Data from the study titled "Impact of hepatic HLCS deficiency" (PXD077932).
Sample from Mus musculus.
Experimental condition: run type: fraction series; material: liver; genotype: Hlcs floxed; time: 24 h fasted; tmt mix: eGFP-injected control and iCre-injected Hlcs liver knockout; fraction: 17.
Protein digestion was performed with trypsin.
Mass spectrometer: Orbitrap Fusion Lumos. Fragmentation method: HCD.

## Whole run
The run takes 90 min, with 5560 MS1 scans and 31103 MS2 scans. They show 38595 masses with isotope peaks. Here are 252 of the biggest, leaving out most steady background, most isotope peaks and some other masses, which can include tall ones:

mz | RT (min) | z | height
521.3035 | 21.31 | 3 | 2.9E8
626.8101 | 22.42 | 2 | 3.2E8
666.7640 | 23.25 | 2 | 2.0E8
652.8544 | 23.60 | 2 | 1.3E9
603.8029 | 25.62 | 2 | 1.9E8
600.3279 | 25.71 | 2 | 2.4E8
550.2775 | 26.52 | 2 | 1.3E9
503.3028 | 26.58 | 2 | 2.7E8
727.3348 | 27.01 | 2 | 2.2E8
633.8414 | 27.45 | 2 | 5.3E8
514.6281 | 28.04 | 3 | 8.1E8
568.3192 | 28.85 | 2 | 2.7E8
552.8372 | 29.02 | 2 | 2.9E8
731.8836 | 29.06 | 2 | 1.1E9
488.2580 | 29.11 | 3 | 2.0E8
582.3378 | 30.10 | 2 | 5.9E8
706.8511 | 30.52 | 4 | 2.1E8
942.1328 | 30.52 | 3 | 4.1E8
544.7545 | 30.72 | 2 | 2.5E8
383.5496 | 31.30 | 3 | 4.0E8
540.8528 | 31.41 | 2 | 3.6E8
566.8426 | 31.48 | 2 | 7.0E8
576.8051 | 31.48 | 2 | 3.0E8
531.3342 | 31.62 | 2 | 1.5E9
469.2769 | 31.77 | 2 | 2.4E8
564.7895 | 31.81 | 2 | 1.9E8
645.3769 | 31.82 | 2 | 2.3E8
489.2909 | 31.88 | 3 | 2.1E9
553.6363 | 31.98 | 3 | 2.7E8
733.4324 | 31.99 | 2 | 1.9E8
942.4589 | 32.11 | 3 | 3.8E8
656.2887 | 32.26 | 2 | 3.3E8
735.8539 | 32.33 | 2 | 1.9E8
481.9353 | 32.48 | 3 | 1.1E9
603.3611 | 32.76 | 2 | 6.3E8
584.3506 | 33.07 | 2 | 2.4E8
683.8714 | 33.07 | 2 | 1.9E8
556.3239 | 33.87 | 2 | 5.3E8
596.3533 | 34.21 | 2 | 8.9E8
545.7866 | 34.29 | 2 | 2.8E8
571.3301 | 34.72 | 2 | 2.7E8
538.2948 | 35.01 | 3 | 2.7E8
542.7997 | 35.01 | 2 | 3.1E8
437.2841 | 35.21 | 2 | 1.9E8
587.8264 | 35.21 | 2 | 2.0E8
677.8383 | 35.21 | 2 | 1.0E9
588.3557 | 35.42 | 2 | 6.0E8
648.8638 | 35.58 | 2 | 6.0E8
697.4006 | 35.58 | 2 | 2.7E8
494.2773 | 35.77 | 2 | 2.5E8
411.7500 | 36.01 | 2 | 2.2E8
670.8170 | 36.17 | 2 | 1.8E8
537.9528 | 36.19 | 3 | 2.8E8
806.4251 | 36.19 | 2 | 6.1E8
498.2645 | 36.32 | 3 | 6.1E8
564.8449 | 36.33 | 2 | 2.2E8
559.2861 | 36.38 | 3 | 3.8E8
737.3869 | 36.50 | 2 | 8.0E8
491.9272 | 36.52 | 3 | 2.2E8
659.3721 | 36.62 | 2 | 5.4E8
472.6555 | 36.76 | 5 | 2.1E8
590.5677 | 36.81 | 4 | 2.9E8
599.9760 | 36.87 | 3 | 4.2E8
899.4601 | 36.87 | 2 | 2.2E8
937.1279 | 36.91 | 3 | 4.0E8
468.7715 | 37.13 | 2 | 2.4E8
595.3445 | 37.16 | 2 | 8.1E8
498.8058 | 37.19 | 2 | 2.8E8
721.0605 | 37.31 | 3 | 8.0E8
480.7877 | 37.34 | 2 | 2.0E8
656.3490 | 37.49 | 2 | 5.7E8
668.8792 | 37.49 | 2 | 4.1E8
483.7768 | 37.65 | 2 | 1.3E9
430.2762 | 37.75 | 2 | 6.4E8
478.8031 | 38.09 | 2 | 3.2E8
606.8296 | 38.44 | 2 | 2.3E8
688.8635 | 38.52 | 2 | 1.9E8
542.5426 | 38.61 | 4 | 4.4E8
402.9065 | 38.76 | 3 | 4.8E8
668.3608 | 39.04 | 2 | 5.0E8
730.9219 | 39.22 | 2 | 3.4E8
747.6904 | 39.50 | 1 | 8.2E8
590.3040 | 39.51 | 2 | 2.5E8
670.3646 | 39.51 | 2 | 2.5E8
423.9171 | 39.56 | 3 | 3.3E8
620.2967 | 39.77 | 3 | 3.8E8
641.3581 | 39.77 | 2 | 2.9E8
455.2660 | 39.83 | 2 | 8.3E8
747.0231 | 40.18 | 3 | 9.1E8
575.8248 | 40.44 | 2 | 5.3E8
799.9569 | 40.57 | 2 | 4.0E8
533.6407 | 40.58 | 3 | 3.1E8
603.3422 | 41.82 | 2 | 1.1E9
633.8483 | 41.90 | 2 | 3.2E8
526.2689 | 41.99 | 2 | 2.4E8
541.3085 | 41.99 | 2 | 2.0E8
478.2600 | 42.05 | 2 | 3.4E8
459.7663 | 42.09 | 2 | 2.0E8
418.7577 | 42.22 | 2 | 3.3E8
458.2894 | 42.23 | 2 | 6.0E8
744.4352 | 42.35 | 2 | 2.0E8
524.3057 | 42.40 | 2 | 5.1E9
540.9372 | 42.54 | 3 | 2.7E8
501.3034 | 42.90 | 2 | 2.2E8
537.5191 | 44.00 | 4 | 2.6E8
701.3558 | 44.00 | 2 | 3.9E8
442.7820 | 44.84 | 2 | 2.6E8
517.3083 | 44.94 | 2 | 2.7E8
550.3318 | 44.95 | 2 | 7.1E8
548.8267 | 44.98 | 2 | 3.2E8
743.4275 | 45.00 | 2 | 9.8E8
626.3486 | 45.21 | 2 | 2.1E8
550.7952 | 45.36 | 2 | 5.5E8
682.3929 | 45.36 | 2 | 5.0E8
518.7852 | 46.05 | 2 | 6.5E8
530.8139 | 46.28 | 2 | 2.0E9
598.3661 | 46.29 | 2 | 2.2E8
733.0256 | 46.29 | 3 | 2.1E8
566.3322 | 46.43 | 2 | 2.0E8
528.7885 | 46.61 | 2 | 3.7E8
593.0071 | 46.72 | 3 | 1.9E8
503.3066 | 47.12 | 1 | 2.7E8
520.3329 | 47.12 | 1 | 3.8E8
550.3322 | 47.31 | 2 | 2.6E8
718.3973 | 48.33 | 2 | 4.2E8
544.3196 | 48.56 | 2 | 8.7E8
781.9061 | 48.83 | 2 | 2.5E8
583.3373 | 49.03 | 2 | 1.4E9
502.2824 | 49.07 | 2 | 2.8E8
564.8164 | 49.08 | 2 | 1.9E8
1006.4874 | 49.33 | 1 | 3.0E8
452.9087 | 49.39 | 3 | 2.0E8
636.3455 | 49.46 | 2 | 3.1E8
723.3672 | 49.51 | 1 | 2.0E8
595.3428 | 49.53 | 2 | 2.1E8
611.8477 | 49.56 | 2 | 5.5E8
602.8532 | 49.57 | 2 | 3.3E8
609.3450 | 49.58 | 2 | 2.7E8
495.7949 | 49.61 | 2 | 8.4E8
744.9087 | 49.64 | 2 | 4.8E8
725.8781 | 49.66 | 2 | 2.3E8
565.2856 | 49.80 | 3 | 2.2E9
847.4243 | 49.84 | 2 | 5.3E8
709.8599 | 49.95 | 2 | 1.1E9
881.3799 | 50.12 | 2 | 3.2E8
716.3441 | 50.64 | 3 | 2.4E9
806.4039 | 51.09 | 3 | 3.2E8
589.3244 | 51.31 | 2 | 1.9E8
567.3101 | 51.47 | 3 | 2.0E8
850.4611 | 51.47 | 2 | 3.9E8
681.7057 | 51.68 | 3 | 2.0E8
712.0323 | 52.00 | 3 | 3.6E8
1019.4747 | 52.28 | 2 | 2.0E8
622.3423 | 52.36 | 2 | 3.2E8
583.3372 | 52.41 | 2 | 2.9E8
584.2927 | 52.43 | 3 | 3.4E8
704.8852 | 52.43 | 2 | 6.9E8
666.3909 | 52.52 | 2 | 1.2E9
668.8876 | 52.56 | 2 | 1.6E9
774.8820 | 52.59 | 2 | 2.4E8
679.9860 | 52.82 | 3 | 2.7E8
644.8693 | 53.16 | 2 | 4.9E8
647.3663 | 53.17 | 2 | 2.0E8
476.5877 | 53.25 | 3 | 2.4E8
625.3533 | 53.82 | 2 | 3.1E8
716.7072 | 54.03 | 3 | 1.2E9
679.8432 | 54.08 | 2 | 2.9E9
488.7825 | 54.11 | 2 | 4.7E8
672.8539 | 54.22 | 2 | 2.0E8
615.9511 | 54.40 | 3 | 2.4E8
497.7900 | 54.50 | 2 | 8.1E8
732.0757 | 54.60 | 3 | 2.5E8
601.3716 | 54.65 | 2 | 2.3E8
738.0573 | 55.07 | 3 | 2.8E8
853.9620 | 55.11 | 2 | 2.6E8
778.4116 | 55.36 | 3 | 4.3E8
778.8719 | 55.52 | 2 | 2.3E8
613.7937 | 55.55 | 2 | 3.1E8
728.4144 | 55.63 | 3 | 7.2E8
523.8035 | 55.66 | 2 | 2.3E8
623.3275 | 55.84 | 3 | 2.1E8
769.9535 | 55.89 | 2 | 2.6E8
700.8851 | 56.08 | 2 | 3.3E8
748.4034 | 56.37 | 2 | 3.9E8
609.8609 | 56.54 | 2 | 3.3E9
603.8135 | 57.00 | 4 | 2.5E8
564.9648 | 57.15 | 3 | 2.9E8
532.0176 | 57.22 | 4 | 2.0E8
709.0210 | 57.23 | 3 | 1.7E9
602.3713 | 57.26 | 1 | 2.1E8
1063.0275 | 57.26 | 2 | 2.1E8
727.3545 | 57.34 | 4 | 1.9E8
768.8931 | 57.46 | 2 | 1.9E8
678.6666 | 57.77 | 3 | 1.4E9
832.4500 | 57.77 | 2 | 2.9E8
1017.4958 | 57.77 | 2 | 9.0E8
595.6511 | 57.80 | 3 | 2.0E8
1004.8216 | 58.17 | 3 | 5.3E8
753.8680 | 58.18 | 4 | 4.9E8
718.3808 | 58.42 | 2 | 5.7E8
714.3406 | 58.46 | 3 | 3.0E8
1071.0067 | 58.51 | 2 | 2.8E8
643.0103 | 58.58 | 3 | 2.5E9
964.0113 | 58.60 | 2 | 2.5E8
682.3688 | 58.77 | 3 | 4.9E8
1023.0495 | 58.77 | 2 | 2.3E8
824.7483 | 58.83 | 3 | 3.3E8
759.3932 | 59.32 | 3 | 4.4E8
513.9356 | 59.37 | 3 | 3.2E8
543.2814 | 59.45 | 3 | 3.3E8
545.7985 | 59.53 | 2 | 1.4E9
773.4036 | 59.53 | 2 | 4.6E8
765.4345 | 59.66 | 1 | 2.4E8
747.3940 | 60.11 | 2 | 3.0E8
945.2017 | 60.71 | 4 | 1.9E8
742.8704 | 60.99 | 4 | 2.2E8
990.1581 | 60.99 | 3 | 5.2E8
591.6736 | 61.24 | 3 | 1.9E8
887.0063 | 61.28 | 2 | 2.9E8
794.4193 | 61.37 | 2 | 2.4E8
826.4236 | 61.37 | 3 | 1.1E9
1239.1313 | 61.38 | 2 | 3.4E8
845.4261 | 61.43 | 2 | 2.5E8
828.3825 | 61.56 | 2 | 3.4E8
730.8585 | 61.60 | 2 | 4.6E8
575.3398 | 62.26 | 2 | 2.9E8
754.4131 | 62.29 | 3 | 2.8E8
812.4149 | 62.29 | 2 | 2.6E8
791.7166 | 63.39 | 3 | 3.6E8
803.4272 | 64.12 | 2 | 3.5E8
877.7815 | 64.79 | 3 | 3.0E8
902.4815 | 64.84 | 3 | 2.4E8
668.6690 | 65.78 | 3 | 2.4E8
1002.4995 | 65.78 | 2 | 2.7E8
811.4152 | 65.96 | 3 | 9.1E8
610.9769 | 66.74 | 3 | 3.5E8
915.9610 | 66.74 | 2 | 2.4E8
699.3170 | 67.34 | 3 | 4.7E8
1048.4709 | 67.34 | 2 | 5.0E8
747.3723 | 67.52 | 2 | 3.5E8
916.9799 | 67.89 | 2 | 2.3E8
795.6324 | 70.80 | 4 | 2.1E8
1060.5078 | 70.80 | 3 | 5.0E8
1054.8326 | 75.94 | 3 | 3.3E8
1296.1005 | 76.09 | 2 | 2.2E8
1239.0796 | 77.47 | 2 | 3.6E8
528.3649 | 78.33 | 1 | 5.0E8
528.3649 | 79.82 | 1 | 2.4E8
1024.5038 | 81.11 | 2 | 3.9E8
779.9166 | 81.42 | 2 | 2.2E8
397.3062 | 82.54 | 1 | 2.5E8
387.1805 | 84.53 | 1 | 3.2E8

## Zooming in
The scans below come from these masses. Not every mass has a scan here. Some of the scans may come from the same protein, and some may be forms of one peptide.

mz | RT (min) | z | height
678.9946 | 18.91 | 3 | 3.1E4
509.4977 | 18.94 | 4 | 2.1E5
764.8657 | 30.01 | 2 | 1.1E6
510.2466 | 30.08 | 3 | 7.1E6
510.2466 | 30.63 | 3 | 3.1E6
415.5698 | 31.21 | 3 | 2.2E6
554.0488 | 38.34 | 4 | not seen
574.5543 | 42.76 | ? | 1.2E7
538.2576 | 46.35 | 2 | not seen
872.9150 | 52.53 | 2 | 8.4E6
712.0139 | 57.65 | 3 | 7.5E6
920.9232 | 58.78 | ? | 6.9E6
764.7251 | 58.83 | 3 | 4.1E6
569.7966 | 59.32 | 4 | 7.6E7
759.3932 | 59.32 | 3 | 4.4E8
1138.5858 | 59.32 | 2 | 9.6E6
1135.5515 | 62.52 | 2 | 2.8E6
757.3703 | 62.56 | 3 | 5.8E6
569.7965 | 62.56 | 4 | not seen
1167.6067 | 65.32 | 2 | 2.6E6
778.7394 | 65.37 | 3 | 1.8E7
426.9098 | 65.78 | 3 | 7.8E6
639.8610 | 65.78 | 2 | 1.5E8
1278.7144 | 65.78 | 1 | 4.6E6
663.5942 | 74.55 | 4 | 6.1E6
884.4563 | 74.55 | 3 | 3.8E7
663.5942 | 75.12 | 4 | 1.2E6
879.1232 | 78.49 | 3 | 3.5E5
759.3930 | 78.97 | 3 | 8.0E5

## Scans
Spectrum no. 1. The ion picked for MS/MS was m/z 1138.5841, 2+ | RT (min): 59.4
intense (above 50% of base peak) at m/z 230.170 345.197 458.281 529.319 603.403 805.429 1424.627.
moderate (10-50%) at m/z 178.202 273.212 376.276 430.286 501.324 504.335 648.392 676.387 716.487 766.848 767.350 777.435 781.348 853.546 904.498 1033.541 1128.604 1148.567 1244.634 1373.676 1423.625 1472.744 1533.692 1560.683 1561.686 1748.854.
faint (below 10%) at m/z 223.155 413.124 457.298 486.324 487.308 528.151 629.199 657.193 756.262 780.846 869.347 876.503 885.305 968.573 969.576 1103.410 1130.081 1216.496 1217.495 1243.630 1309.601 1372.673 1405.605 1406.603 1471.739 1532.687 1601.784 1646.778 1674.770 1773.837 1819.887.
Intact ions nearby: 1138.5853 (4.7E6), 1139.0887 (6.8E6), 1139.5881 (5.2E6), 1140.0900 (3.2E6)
Peptide call: (+229.16)-DIAFEVEDC(+57.02)DHIVQK(+229.16), confident, 99%
Protein: 4-hydroxyphenylpyruvate dioxygenase (Hpd, P49429)
Peaks accounted for:
ion	m/z
y1	376.276
y2	504.335
y3	603.403
y4	716.487
y5	853.546
y6	968.573
y7	1128.604
y8	1243.630
y9	1372.673
y10	1471.739
b1	345.197
b2	458.281
b3	529.319
b4	676.387
b5	805.429
b6	904.498
b7	1033.541
b8	1148.567
b10	1423.625
b11	1560.683
b11^2	780.846
y2-18	486.324
y2-17	487.308
b10-18	1405.605
a2	430.286
a3	501.324
a4	648.392
a5	777.435
a6	876.503
a11	1532.687
parent-17^2	1130.081
int. C(+57.02)DH	413.124
int. DC(+57.02)DH	528.151
cleaved tag	230.170
y6 M+1	969.576
y8 M+1	1244.634
y9 M+1	1373.676
b10-18 M+1	1406.603
b10 M+1	1424.627
a11 M+1	1533.692

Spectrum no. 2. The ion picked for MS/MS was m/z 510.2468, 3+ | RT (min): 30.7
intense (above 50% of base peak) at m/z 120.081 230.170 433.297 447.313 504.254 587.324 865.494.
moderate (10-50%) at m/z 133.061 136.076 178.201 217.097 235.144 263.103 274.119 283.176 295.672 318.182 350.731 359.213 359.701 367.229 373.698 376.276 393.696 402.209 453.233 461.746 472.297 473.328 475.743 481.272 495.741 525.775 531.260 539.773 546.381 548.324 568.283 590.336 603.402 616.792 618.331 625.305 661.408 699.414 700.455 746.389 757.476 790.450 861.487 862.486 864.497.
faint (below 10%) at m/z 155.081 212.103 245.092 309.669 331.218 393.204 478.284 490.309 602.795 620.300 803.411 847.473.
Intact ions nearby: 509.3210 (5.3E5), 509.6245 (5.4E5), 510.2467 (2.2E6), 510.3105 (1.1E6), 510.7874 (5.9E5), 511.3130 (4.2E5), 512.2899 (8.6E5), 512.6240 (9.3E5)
Peptide call: (+229.16)-HNHQGFGAGNFN, confident, 99%
Protein: 4-hydroxyphenylpyruvate dioxygenase (Hpd, P49429)
Peaks accounted for:
ion	m/z
y1	133.061
b1	367.229
b2	481.272
b3	618.331
b3^2	309.669
b4	746.389
b4^2	373.698
b5	803.411
b5^2	402.209
b6^2	475.743
b7^2	504.254
b8^2	539.773
b9^2	568.283
b10^2	625.305
y2-17	263.103
b5-18^2	393.204
b5-17^2	393.696
b7-17^2	495.741
b8-17^2	531.260
b10-17^2	616.792
a3	590.336
F immonium	120.081
cleaved tag	230.170

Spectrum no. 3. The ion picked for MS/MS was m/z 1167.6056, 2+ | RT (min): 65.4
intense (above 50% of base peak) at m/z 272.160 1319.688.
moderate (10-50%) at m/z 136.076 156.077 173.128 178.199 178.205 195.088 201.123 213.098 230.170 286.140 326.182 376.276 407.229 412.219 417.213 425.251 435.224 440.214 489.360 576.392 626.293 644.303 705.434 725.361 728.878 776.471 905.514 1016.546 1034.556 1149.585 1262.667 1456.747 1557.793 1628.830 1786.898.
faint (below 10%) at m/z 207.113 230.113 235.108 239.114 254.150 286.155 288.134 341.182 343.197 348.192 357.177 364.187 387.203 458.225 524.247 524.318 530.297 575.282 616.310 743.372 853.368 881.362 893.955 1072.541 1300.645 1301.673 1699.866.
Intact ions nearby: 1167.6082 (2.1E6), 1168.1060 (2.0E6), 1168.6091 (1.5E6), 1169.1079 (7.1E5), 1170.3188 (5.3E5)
Peptide call: SLAYLSAATHGLDEEAESLK(+229.16), confident, 99%
Protein: Coatomer subunit alpha (Copa, Q8CIE6)
Peaks accounted for:
ion	m/z
y1	376.276
y2	489.360
y3	576.392
y4	705.434
y5	776.471
y6	905.514
y7	1034.556
y8	1149.585
y9	1262.667
y10	1319.688
y11	1456.747
y11^2	728.878
y12	1557.793
y13	1628.830
y14	1699.866
y15	1786.898
y15^2	893.955
b2	201.123
b3	272.160
b4	435.224
b11	1072.541
b13	1300.645
y7-18	1016.546
y10-18	1301.673
b3-18	254.150
b4-18	417.213
b5-18	530.297
a2	173.128
a4	407.229
int. HG	195.088
int. AY-28	207.113
int. SAA	230.113
int. AY	235.108
int. TH	239.114
int. GLD	286.140
int. LSAA	343.197
int. LAY	348.192
int. YLS	364.187
Y immonium	136.076
cleaved tag	230.170

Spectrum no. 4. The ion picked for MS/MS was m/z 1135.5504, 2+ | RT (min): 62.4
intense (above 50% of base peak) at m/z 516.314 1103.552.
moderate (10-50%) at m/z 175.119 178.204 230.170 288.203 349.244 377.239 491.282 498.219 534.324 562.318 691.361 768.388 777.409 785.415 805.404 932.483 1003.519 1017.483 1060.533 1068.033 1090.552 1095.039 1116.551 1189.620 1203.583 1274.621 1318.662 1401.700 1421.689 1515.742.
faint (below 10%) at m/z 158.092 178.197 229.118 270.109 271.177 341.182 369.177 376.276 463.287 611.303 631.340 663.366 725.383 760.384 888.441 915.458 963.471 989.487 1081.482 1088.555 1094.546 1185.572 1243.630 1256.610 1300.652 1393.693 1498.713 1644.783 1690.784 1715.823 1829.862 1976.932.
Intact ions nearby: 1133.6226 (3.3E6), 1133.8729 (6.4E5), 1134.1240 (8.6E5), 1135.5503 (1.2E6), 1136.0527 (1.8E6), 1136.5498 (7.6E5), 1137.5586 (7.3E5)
Peptide call: (+229.16)-FNAENM(+15.99)EVSAFPGDVEIR, confident, 99%
Protein: Xylulose kinase (Xylb, Q3TNA1)
Peaks accounted for:
ion	m/z
y1	175.119
y2	288.203
y4	516.314
y5	631.340
y7	785.415
y8	932.483
y9	1003.519
y10	1090.552
y11	1189.620
y12	1318.662
b1	377.239
b2	491.282
b3	562.318
b4	691.361
b5	805.404
b7	1081.482
y1-17	158.092
y2-17	271.177
y7-17	768.388
y8-17	915.458
y12-18	1300.652
y13-64	1401.700
y14-64	1515.742
y15-64	1644.783
y15-18	1690.784
y16-64	1715.823
y17-64	1829.862
b6-64	888.441
b7-64	1017.483
b8-64	1116.551
b9-64	1203.583
b10-64	1274.621
b11-64	1421.689
a1	349.244
a2	463.287
a3	534.324
a4	663.366
a5	777.409
parent-64^2	1103.552
int. EV	229.118
int. PGD	270.109
int. PGDV	369.177
int. PGDVE	498.219
int. PGDVEI	611.303
cleaved tag	230.170

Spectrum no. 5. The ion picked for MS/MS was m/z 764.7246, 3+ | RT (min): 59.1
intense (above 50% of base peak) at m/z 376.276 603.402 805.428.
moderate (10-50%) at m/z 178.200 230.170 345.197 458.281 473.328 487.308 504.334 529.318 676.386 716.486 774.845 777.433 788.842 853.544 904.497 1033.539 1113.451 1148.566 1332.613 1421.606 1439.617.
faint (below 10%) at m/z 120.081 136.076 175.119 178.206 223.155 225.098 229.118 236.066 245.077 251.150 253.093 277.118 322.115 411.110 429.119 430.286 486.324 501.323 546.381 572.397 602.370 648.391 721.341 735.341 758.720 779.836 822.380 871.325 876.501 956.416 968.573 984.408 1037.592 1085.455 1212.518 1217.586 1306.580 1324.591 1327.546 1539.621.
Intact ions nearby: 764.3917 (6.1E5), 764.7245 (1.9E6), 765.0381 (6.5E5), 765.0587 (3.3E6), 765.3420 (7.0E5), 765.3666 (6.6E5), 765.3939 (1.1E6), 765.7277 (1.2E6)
Peptide call: no reliable match

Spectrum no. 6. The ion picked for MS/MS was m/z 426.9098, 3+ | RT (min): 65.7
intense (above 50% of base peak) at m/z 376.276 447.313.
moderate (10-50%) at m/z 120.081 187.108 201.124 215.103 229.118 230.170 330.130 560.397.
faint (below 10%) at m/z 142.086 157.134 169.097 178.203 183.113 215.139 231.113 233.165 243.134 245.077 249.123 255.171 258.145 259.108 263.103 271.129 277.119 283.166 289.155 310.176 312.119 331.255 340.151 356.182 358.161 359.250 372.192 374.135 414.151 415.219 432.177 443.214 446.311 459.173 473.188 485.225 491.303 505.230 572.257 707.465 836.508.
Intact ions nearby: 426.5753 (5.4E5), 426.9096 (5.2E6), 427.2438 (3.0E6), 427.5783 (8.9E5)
Peptide call: DVDLEFLAK(+229.16), confident, 99%
Protein: Transitional endoplasmic reticulum ATPase (Vcp, Q01853)
Peaks accounted for:
ion	m/z
y1	376.276
y2	447.313
y3	560.397
y4	707.465
y5	836.508
b2	215.103
b3	330.130
b4	443.214
b5	572.257
y1-17	359.250
b3-18	312.119
a2	187.108
a4	415.219
int. DL-28	201.124
int. LE-28	215.139
int. DL	229.118
int. LE	243.134
int. EF-28	249.123
int. EF-18	259.108
int. EF	277.119
int. DLE-18	340.151
int. DLE	358.161
int. DLEF	505.230
F immonium	120.081
cleaved tag	230.170

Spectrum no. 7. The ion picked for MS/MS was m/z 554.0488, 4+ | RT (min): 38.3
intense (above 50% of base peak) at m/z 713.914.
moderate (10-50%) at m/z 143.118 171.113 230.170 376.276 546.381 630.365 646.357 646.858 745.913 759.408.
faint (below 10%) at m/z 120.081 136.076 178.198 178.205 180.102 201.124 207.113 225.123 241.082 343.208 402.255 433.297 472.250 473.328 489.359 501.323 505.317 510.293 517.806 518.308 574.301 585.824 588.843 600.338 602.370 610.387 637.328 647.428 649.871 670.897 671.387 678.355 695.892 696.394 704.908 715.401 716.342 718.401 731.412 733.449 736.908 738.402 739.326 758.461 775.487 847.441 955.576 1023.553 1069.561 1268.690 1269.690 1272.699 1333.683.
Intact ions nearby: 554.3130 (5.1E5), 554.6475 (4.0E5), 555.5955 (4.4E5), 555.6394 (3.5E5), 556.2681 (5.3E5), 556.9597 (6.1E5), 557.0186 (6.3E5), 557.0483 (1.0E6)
Peptide call: (+229.16)-ATVEEVDAAM(+15.99)NARPHK(+229.16), probable, 85%
Protein: Heterogeneous nuclear ribonucleoprotein A1 (Hnrnpa1, P49312)
Peaks accounted for:
ion	m/z
y1	376.276
y3	610.387
y10^2	678.355
b2	402.255
b3	501.323
b4	630.365
b5	759.408
y10-64^2	646.357
a3	473.328
a4	602.370
a5	731.412
cleaved tag	230.170
y10-64^2 M+1	646.858

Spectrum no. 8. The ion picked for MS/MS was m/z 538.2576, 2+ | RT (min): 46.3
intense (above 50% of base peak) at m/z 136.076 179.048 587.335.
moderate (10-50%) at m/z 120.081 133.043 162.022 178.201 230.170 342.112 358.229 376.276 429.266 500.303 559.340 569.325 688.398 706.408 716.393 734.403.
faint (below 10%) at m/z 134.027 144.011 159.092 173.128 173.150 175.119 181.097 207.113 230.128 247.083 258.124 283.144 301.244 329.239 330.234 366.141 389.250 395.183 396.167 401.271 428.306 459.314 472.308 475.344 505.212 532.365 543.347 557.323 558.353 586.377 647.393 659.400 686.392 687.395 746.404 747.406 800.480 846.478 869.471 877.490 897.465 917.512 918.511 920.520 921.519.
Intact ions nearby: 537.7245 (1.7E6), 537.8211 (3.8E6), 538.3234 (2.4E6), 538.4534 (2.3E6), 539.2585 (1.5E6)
Peptide call: (+229.16)-QAASFYC(+57.02), confident, 98%
Protein: 4-hydroxyphenylpyruvate dioxygenase (Hpd, P49429)
Peaks accounted for:
ion	m/z
y1	179.048
y2	342.112
b1	358.229
b2	429.266
b3	500.303
b4	587.335
b5	734.403
b6	897.465
b4-18	569.325
b5-18	716.393
a1	330.234
a2	401.271
a3	472.308
a4	559.340
a5	706.408
a6	869.471
F immonium	120.081
C(cam) immonium	133.043
Y immonium	136.076
cleaved tag	230.170

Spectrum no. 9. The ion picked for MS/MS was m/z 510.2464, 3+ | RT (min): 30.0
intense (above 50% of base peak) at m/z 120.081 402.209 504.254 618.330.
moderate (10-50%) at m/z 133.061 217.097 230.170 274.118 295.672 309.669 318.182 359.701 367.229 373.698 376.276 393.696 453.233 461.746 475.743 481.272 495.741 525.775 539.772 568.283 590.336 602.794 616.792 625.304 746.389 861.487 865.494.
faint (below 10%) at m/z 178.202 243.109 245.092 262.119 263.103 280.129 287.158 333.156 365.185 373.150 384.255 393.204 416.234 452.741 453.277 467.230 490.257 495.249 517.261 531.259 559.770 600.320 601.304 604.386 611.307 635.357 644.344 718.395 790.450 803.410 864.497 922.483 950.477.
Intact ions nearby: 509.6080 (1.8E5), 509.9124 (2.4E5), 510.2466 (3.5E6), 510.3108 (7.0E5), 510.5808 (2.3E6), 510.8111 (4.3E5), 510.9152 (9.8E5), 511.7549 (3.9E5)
The same precursor as scan 2. The peaks in common include that scan's b5, b5^2, b6^2, b7^2, b8^2, b9^2, b10^2 and y1.
Peptide call: (+229.16)-HNHQGFGAGNFN, confident, 99%
Protein: 4-hydroxyphenylpyruvate dioxygenase (Hpd, P49429)
Peaks accounted for:
ion	m/z
y1	133.061
y2	280.129
b1	367.229
b2	481.272
b3	618.330
b3^2	309.669
b4	746.389
b4^2	373.698
b5	803.410
b5^2	402.209
b6	950.477
b6^2	475.743
b7^2	504.254
b8^2	539.772
b9^2	568.283
b10^2	625.304
y2-18	262.119
y2-17	263.103
b3-18	600.320
b3-17	601.304
b4-17^2	365.185
b5-18^2	393.204
b5-17^2	393.696
b6-17^2	467.230
b7-18^2	495.249
b7-17^2	495.741
b8-17^2	531.259
b9-17^2	559.770
b10-17^2	616.792
a2	453.277
a3	590.336
a4	718.395
a6	922.483
int. AGN	243.109
int. QGF	333.156
F immonium	120.081
cleaved tag	230.170

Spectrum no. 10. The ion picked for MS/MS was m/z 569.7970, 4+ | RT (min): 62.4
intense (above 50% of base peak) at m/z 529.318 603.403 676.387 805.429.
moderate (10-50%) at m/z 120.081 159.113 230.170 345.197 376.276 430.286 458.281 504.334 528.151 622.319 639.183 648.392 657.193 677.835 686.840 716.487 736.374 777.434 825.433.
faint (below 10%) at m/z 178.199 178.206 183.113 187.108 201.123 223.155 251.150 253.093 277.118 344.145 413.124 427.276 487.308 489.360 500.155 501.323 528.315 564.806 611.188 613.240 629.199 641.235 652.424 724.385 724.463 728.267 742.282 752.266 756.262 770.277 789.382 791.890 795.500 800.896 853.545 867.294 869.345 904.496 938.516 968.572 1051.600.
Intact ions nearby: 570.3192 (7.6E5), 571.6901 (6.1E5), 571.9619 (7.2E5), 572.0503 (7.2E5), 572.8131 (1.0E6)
The same neutral mass as scan 1, at another charge, but 3 min later. The peaks in common include that scan's b5, b6, y1, y2, y3, y4, y5 and y6.
Peptide call: (+229.16)-DIAFEVEDC(+57.02)DHIVQK(+229.16), confident, 99%
Protein: 4-hydroxyphenylpyruvate dioxygenase (Hpd, P49429)
Peaks accounted for:
ion	m/z
y1	376.276
y2	504.334
y3	603.403
y4	716.487
y5	853.545
y5^2	427.276
y6	968.572
y7^2	564.806
y8^2	622.319
y9^2	686.840
y10^2	736.374
y11^2	800.896
b1	345.197
b2	458.281
b3	529.318
b4	676.387
b5	805.429
b6	904.496
y2-17	487.308
y9-18^2	677.835
y11-18^2	791.890
a2	430.286
a3	501.323
a4	648.392
a5	777.434
int. HI-28	223.155
int. HI	251.150
int. DH	253.093
int. FE	277.118
int. VED	344.145
int. C(+57.02)DH	413.124
int. DC(+57.02)DH	528.151
F immonium	120.081
cleaved tag	230.170

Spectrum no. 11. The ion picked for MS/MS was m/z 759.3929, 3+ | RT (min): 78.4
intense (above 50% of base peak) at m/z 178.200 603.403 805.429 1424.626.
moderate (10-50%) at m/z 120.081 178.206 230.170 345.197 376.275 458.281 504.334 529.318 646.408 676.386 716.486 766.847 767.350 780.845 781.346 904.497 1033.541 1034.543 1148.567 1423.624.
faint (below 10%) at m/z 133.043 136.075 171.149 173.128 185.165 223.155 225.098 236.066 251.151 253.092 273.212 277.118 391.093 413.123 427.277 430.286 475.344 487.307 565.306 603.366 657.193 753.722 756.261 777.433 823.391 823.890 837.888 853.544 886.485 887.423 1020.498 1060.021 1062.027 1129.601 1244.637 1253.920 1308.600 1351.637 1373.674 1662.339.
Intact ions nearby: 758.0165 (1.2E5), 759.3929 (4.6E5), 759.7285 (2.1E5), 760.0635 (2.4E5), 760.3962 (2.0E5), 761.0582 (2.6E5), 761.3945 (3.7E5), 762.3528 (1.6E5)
Same neutral mass as scan 10, at another charge, but 16 min later. The peaks in common include that scan's b5, b6, y1, y2, y3, y4, y5 and y5^2.
Peptide call: (+229.16)-DIAFEVEDC(+57.02)DHIVQK(+229.16), confident, 99%
Protein: 4-hydroxyphenylpyruvate dioxygenase (Hpd, P49429)
Peaks accounted for:
ion	m/z
y1	376.275
y2	504.334
y3	603.403
y4	716.486
y5	853.544
y5^2	427.277
b1	345.197
b2	458.281
b3	529.318
b4	676.386
b5	805.429
b6	904.497
b7	1033.541
b8	1148.567
b9	1308.600
b10	1423.624
b11^2	780.845
y2-17	487.307
b6-18	886.485
a2	430.286
a5	777.433
parent-17^3	753.722
int. HI-28	223.155
int. DH-28	225.098
int. HI	251.151
int. DH	253.092
int. FE	277.118
int. DC(+57.02)D	391.093
int. C(+57.02)DH	413.123
F immonium	120.081
C(cam) immonium	133.043
cleaved tag	230.170
b11^2 M+1	781.346
b7 M+1	1034.543
b10 M+1	1424.626

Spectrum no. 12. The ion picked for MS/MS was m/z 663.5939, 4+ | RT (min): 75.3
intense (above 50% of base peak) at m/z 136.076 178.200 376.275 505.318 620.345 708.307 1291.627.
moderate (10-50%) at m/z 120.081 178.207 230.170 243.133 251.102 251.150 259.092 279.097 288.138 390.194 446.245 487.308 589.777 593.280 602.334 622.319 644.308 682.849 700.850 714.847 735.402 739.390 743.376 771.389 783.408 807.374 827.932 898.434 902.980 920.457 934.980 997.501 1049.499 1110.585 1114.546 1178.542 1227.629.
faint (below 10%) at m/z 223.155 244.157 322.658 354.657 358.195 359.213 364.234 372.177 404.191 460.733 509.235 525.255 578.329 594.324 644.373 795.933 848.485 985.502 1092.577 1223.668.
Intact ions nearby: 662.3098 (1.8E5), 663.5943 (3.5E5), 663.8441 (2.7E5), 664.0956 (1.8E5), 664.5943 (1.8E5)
Peptide call: (+229.16)-ESM(+15.99)DVLEELHILVDYDEK(+229.16), confident, 99%
Protein: 4-hydroxyphenylpyruvate dioxygenase (Hpd, P49429)
Peaks accounted for:
ion	m/z
y1	376.275
y2	505.318
y3	620.345
y4	783.408
y5	898.434
y6	997.501
y7	1110.585
y8	1223.668
b1	359.213
b2	446.245
b3	593.280
b4	708.307
b5	807.374
b6	920.457
b7	1049.499
b8	1178.542
b9	1291.627
b10^2	714.847
b11^2	771.389
b12^2	827.932
b14^2	934.980
y2-18	487.308
y2-18^2	244.157
y3-18	602.334
y7-18	1092.577
b4-64	644.308
b5-64	743.376
b7-64	985.502
b8-64	1114.546
b9-64	1227.629
int. LH-28	223.155
int. LE	243.133
int. DY-28	251.102
int. LH	251.150
int. EE	259.092
int. DY	279.097
int. LHI	364.234
int. LEE	372.177
int. EELH	509.235
Y immonium	136.076
cleaved tag	230.170

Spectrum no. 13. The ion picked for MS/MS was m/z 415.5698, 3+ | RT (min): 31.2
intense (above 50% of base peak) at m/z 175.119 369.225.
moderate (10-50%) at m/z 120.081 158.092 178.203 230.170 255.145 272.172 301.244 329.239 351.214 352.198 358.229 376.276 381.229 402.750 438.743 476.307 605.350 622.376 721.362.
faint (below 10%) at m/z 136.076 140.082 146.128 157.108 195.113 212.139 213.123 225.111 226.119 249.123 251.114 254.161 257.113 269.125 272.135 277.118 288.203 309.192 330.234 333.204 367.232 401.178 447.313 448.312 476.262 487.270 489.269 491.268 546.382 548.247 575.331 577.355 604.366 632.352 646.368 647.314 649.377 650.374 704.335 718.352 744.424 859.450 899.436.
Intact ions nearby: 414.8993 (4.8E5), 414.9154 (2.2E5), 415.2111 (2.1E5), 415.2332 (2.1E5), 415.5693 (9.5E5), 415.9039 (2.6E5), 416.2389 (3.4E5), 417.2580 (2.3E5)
Peptide call: (+229.16)-VFERDPPR, confident, 99%
Protein: Vascular non-inflammatory molecule 3 (Vnn3, Q9QZ25)
Peaks accounted for:
ion	m/z
y1	175.119
y2	272.172
y3	369.225
b1	329.239
b2	476.307
b3	605.350
b4^2	381.229
b5^2	438.743
b6^2	487.270
y1-18	157.108
y1-17	158.092
y2-18	254.161
y2-17	255.145
y3-18	351.214
y3-17	352.198
y7-17	899.436
b4-17	744.424
b5-17	859.450
a1	301.244
a2	448.312
a3	577.355
int. PP	195.113
int. FE-28	249.123
int. RD	272.135
int. FE	277.118
int. ERD	401.178
int. FERD	548.247
F immonium	120.081
cleaved tag	230.170

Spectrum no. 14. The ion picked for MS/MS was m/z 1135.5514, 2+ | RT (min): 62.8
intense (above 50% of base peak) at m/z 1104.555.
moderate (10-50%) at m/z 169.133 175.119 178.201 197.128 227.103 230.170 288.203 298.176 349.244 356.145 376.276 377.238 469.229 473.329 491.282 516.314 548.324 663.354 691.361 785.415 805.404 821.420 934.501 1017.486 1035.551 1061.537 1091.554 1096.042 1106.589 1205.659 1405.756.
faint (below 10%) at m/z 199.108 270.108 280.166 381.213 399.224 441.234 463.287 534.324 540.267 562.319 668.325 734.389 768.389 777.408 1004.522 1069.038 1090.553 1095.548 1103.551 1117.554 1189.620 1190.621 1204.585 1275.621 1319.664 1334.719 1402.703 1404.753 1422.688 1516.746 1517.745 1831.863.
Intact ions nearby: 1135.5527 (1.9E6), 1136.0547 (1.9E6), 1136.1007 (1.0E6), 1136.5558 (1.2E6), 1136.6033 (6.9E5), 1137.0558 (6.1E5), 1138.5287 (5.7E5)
Same precursor as scan 4 and at about the same time. Shared peaks include that scan's b4, b5, y1, y2, y4, y7, y10 and y11.
Peptide call: (+229.16)-FNAENM(+15.99)EVSAFPGDVEIR, confident, 99%
Protein: Xylulose kinase (Xylb, Q3TNA1)
Peaks accounted for:
ion	m/z
y1	175.119
y2	288.203
y4	516.314
y7	785.415
y10	1090.553
y11	1189.620
b1	377.238
b2	491.282
b3	562.319
b4	691.361
b5	805.404
y7-17	768.389
b7-64	1017.486
a1	349.244
a2	463.287
a3	534.324
a5	777.408
parent-64^2	1103.551
int. PGD	270.108
cleaved tag	230.170
y11 M+1	1190.621

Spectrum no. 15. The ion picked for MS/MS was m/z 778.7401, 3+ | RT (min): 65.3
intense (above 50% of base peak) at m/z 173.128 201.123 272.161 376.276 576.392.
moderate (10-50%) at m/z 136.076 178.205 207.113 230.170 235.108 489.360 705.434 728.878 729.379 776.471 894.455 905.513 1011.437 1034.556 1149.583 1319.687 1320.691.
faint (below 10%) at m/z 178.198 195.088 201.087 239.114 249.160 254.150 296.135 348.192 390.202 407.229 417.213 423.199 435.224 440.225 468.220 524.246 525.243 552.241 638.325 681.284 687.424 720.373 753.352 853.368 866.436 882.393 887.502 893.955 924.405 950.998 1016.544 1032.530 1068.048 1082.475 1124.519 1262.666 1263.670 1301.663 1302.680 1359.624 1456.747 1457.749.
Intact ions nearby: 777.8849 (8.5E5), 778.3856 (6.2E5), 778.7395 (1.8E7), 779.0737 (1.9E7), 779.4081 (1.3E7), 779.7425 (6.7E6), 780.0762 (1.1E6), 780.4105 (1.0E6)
The same neutral mass as scan 3, at another charge and at about the same time. Shared peaks include that scan's y6, y7, y8, y9, y10, y11, y11^2 and y15^2.
Peptide call: SLAYLSAATHGLDEEAESLK(+229.16), confident, 99%
Protein: Coatomer subunit alpha (Copa, Q8CIE6)
Peaks accounted for:
ion	m/z
y1	376.276
y2	489.360
y3	576.392
y4	705.434
y5	776.471
y6	905.513
y7	1034.556
y8	1149.583
y9	1262.666
y10	1319.687
y11	1456.747
y11^2	728.878
y15^2	893.955
b2	201.123
b3	272.161
b4	435.224
y4-18	687.424
y6-18	887.502
y7-18	1016.544
b3-18	254.150
b4-18	417.213
a2	173.128
a4	407.229
int. HG	195.088
int. EA	201.087
int. AY-28	207.113
int. AY	235.108
int. TH	239.114
int. THG	296.135
int. LAY	348.192
int. HGLD	423.199
Y immonium	136.076
cleaved tag	230.170
y11^2 M+1	729.379
y9 M+1	1263.670
y10 M+1	1320.691
y11 M+1	1457.749

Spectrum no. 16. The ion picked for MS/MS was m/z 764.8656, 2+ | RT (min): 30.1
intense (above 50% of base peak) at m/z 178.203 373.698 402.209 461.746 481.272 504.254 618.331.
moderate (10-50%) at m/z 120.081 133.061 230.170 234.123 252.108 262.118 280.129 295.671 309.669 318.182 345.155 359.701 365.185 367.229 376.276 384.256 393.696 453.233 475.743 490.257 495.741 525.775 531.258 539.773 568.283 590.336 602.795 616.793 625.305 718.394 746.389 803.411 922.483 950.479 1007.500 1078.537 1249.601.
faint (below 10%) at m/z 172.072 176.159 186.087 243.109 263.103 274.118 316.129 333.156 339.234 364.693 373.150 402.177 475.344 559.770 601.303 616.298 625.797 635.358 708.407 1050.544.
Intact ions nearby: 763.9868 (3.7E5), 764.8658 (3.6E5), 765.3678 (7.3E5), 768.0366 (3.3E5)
Same neutral mass as scan 9, in a different charge state and at about the same time. Recurring here: scan 9's b6, b6^2, b7^2, b8^2, b9^2, b10^2, y1 and y2.
Peptide call: (+229.16)-HNHQGFGAGNFN, confident, 99%
Protein: 4-hydroxyphenylpyruvate dioxygenase (Hpd, P49429)
Peaks accounted for:
ion	m/z
y1	133.061
y2	280.129
b1	367.229
b2	481.272
b3	618.331
b4	746.389
b5	803.411
b6	950.479
b6^2	475.743
b7	1007.500
b7^2	504.254
b8	1078.537
b8^2	539.773
b9^2	568.283
b10	1249.601
b10^2	625.305
y2-18	262.118
y2-17	263.103
b3-17	601.303
b7-17^2	495.741
b8-17^2	531.258
b9-17^2	559.770
b10-18^2	616.298
b10-17^2	616.793
a1	339.234
a3	590.336
a4	718.394
a6	922.483
a8	1050.544
int. GN	172.072
int. QG	186.087
int. AGN	243.109
int. NH	252.108
int. QGF	333.156
F immonium	120.081
cleaved tag	230.170

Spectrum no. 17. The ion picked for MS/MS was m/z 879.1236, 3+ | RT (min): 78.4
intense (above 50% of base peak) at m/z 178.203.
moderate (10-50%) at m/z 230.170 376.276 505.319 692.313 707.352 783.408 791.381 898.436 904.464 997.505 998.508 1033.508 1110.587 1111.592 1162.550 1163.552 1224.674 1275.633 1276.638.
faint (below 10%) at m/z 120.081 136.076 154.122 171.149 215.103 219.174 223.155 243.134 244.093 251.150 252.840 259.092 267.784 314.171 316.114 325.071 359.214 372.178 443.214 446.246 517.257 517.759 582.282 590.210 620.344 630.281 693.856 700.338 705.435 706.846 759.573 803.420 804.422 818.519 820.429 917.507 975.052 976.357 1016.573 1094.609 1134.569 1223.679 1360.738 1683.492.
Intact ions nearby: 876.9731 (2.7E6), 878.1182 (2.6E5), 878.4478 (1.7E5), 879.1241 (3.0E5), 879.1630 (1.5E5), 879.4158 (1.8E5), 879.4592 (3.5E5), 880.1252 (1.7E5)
Relative to scan 12, this peptide measures about 16.00 Da lighter. Recurring here: scan 12's y1, y2, y3, y4, y5, y6, y7 and y8. Shifted by that mass: scan 12's b4 to 692.313, b5 to 791.381, b6 to 904.464, b7 to 1033.508, b8 to 1162.550.
Peptide call: (+229.16)-ESMDVLEELHILVDYDEK(+229.16), confident, 99%
Protein: 4-hydroxyphenylpyruvate dioxygenase (Hpd, P49429)
Peaks accounted for:
ion	m/z
y1	376.276
y2	505.319
y3	620.344
y4	783.408
y5	898.436
y6	997.505
y7	1110.587
y8	1223.679
y9	1360.738
b1	359.214
b2	446.246
b4	692.313
b5	791.381
b6	904.464
b7	1033.508
b8	1162.550
b9	1275.633
b10^2	706.846
int. LEE	372.178
Y immonium	136.076
cleaved tag	230.170
y6 M+1	998.508
y7 M+1	1111.592
b8 M+1	1163.552
b9 M+1	1276.638

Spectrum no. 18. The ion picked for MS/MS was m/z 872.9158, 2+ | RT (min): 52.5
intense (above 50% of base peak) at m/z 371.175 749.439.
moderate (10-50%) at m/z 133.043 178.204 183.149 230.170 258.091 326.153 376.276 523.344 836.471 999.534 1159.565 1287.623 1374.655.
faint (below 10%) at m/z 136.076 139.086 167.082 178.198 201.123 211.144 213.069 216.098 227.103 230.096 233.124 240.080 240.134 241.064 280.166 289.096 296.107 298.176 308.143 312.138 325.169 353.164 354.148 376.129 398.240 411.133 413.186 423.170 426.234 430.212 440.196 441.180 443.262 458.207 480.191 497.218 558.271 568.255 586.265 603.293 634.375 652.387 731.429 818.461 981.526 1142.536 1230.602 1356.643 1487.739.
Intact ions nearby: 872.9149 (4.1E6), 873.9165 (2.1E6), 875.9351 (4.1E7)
Peptide call: C(+57.02)PLSGAC(+57.02)YSPEFK(+229.16), confident, 99%
Protein: Coatomer subunit alpha (Copa, Q8CIE6)
Peaks accounted for:
ion	m/z
y1	376.276
y2	523.344
y3	652.387
y4	749.439
y5	836.471
y6	999.534
y7	1159.565
y8	1230.602
y9	1287.623
y10	1374.655
y11	1487.739
b2	258.091
b3	371.175
b4	458.207
b6	586.265
y3-18	634.375
y4-18	731.429
y5-18	818.461
y6-18	981.526
y7-17	1142.536
y10-18	1356.643
b2-18	240.080
b3-18	353.164
b4-18	440.196
b5-18	497.218
b6-18	568.255
a1	133.043
a2	230.096
a4	430.212
a6	558.271
int. PL-28	183.149
int. LS	201.123
int. PL	211.144
int. SGA	216.098
int. PE	227.103
int. PLS-18	280.166
int. GAC(+57.02)	289.096
int. PLS	298.176
int. SGAC(+57.02)	376.129
int. C(+57.02)YS	411.133
int. PLSGA	426.234
Y immonium	136.076
cleaved tag	230.170

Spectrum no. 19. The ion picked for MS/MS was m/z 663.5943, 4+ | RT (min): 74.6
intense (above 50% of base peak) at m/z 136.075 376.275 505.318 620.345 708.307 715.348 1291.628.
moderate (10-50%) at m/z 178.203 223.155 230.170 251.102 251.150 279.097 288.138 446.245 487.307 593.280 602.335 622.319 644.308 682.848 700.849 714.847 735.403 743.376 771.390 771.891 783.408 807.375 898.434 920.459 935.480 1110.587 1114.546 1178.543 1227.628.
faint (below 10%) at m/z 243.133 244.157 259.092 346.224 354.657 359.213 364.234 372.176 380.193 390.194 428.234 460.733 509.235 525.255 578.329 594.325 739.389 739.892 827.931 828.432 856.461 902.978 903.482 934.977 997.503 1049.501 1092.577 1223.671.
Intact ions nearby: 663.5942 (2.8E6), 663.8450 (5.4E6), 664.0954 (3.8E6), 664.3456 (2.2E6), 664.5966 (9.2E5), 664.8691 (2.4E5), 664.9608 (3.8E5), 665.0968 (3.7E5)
Same precursor as scan 12. Shared peaks include scan 12's y1, y2, y3, y4, y5, y6, y7 and y8.
Peptide call: (+229.16)-ESM(+15.99)DVLEELHILVDYDEK(+229.16), confident, 99%
Protein: 4-hydroxyphenylpyruvate dioxygenase (Hpd, P49429)
Peaks accounted for:
ion	m/z
y1	376.275
y2	505.318
y3	620.345
y4	783.408
y5	898.434
y6	997.503
y7	1110.587
y8	1223.671
b1	359.213
b2	446.245
b3	593.280
b4	708.307
b5	807.375
b6	920.459
b7	1049.501
b8	1178.543
b9	1291.628
b10^2	714.847
b11^2	771.390
b12^2	827.931
b14^2	934.977
y2-18	487.307
y2-18^2	244.157
y3-18	602.335
y7-18	1092.577
b2-18	428.234
b4-64	644.308
b5-64	743.376
b6-64	856.461
b8-64	1114.546
b9-64	1227.628
int. LH-28	223.155
int. LE	243.133
int. DY-28	251.102
int. LH	251.150
int. EE	259.092
int. DY	279.097
int. LHI	364.234
int. LEE	372.176
int. ELH	380.193
int. EELH	509.235
Y immonium	136.075
cleaved tag	230.170
b10^2 M+1	715.348
b11^2 M+1	771.891
b12^2 M+1	828.432

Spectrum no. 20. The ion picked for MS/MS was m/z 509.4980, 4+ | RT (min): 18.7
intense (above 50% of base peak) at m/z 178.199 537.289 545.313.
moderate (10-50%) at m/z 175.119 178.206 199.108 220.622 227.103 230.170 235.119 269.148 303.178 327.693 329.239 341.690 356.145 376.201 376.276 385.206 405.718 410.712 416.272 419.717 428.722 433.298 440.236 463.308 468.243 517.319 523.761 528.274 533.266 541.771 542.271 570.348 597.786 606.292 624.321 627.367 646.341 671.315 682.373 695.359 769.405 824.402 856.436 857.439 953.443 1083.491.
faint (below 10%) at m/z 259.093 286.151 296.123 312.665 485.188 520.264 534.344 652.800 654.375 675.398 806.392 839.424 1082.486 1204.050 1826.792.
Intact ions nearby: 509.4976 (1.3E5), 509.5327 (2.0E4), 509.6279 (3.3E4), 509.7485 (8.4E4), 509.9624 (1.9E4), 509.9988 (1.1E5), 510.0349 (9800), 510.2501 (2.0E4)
Peptide call: (+229.16)-VSEHSSPEEEASPHQR, confident, 99%
Protein: Protein phosphatase 1 regulatory subunit 1B (Ppp1r1b, Q60829)
Peaks accounted for:
ion	m/z
y1	175.119
y2	303.178
y3	440.236
y3^2	220.622
y4	537.289
y4^2	269.148
y5	624.321
y5^2	312.665
y6	695.359
y7	824.402
y8	953.443
y9	1082.486
b1	329.239
b2	416.272
b3	545.313
b4	682.373
b4^2	341.690
b5	769.405
b5^2	385.206
b6	856.436
b6^2	428.722
b8^2	541.771
b9^2	606.292
y2-17	286.151
y4-17	520.264
y7-18	806.392
b5-18^2	376.201
b6-18^2	419.717
b7-18^2	468.243
a3	517.319
a4	654.375
int. PE-28	199.108
int. PE	227.103
int. PH	235.119
int. EE	259.093
int. PEE	356.145
int. PEEE	485.188
cleaved tag	230.170
b6 M+1	857.439

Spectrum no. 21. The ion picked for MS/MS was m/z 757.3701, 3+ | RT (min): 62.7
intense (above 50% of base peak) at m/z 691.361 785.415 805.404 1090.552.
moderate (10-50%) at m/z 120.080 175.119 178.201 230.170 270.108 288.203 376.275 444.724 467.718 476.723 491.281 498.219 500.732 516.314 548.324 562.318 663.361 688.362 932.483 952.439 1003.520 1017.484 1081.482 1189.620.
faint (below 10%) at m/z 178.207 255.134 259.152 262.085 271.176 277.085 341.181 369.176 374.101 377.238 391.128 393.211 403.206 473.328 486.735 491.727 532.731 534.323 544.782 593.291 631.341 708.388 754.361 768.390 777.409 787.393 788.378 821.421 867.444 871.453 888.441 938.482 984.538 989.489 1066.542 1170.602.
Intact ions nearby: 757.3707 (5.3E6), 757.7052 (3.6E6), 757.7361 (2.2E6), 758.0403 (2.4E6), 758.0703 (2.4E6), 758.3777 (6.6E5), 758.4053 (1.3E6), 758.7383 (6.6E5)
The same neutral mass as scan 14, at another charge and at about the same time. Recurring here: that scan's b4, b5, y1, y2, y4, y7, y10 and y11.
Peptide call: (+229.16)-FNAENM(+15.99)EVSAFPGDVEIR, confident, 99%
Protein: Xylulose kinase (Xylb, Q3TNA1)
Peaks accounted for:
ion	m/z
y1	175.119
y2	288.203
y4	516.314
y5	631.341
y6	688.362
y7	785.415
y7^2	393.211
y8	932.483
y9	1003.520
y10	1090.552
y11	1189.620
b1	377.238
b2	491.281
b3	562.318
b4	691.361
b5	805.404
b6	952.439
b7	1081.482
y2-17	271.176
y7-17	768.390
b5-18	787.393
b5-17	788.378
b6-64	888.441
b7-64	1017.484
a3	534.323
a5	777.409
int. NM(+15.99)	262.085
int. PGD	270.108
int. M(+15.99)E	277.085
int. PGDV	369.176
int. ENM(+15.99)	391.128
int. PGDVE	498.219
F immonium	120.080
cleaved tag	230.170

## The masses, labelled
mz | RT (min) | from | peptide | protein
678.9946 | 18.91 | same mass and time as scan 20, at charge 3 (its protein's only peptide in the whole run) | (+229.16)-VSEHSSPEEEASPHQR | Ppp1r1b (rests on one peptide)
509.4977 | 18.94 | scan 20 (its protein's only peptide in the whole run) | (+229.16)-VSEHSSPEEEASPHQR | Ppp1r1b (rests on one peptide)
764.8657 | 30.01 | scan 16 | (+229.16)-HNHQGFGAGNFN | Hpd
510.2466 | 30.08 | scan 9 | (+229.16)-HNHQGFGAGNFN | Hpd
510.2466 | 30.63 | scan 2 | (+229.16)-HNHQGFGAGNFN | Hpd
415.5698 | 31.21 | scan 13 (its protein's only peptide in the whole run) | (+229.16)-VFERDPPR | Vnn3 (rests on one peptide)
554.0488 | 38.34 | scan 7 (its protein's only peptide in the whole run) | (+229.16)-ATVEEVDAAM(+15.99)NARPHK(+229.16) | Hnrnpa1 (rests on one peptide)
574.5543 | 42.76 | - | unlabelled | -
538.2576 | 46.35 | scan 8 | (+229.16)-QAASFYC(+57.02) | Hpd
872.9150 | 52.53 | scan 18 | C(+57.02)PLSGAC(+57.02)YSPEFK(+229.16) | Copa
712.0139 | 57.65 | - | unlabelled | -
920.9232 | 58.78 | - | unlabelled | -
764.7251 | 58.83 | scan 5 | unlabelled | -
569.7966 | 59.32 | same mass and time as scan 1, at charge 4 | (+229.16)-DIAFEVEDC(+57.02)DHIVQK(+229.16) | Hpd
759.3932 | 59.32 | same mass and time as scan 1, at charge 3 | (+229.16)-DIAFEVEDC(+57.02)DHIVQK(+229.16) | Hpd
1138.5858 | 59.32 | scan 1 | (+229.16)-DIAFEVEDC(+57.02)DHIVQK(+229.16) | Hpd
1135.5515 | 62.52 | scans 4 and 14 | (+229.16)-FNAENM(+15.99)EVSAFPGDVEIR | Xylb
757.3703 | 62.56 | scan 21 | (+229.16)-FNAENM(+15.99)EVSAFPGDVEIR | Xylb
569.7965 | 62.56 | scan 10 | (+229.16)-DIAFEVEDC(+57.02)DHIVQK(+229.16) | Hpd
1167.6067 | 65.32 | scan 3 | SLAYLSAATHGLDEEAESLK(+229.16) | Copa
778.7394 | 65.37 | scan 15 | SLAYLSAATHGLDEEAESLK(+229.16) | Copa
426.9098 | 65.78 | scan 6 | DVDLEFLAK(+229.16) | Vcp
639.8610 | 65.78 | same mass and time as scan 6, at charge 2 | DVDLEFLAK(+229.16) | Vcp
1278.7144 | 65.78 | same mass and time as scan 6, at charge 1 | DVDLEFLAK(+229.16) | Vcp
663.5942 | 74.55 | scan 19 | (+229.16)-ESM(+15.99)DVLEELHILVDYDEK(+229.16) | Hpd
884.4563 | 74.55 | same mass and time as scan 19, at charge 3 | (+229.16)-ESM(+15.99)DVLEELHILVDYDEK(+229.16) | Hpd
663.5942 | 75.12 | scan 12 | (+229.16)-ESM(+15.99)DVLEELHILVDYDEK(+229.16) | Hpd
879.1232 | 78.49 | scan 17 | (+229.16)-ESMDVLEELHILVDYDEK(+229.16) | Hpd
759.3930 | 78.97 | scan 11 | (+229.16)-DIAFEVEDC(+57.02)DHIVQK(+229.16) | Hpd

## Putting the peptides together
- Scans 1, 2, 8, 9, 10, 11, 12, 16, 17 and 19: 4 peptides of 4-hydroxyphenylpyruvate dioxygenase (Hpd, P49429). These scans cover residues 31-37, 95-109, 312-329 and 354-365 of its 393 residues.
- Scans 3, 15 and 18: 2 peptides of Coatomer subunit alpha (Copa, Q8CIE6). These scans cover residues 756-775 and 1185-1197 of its 1224 residues.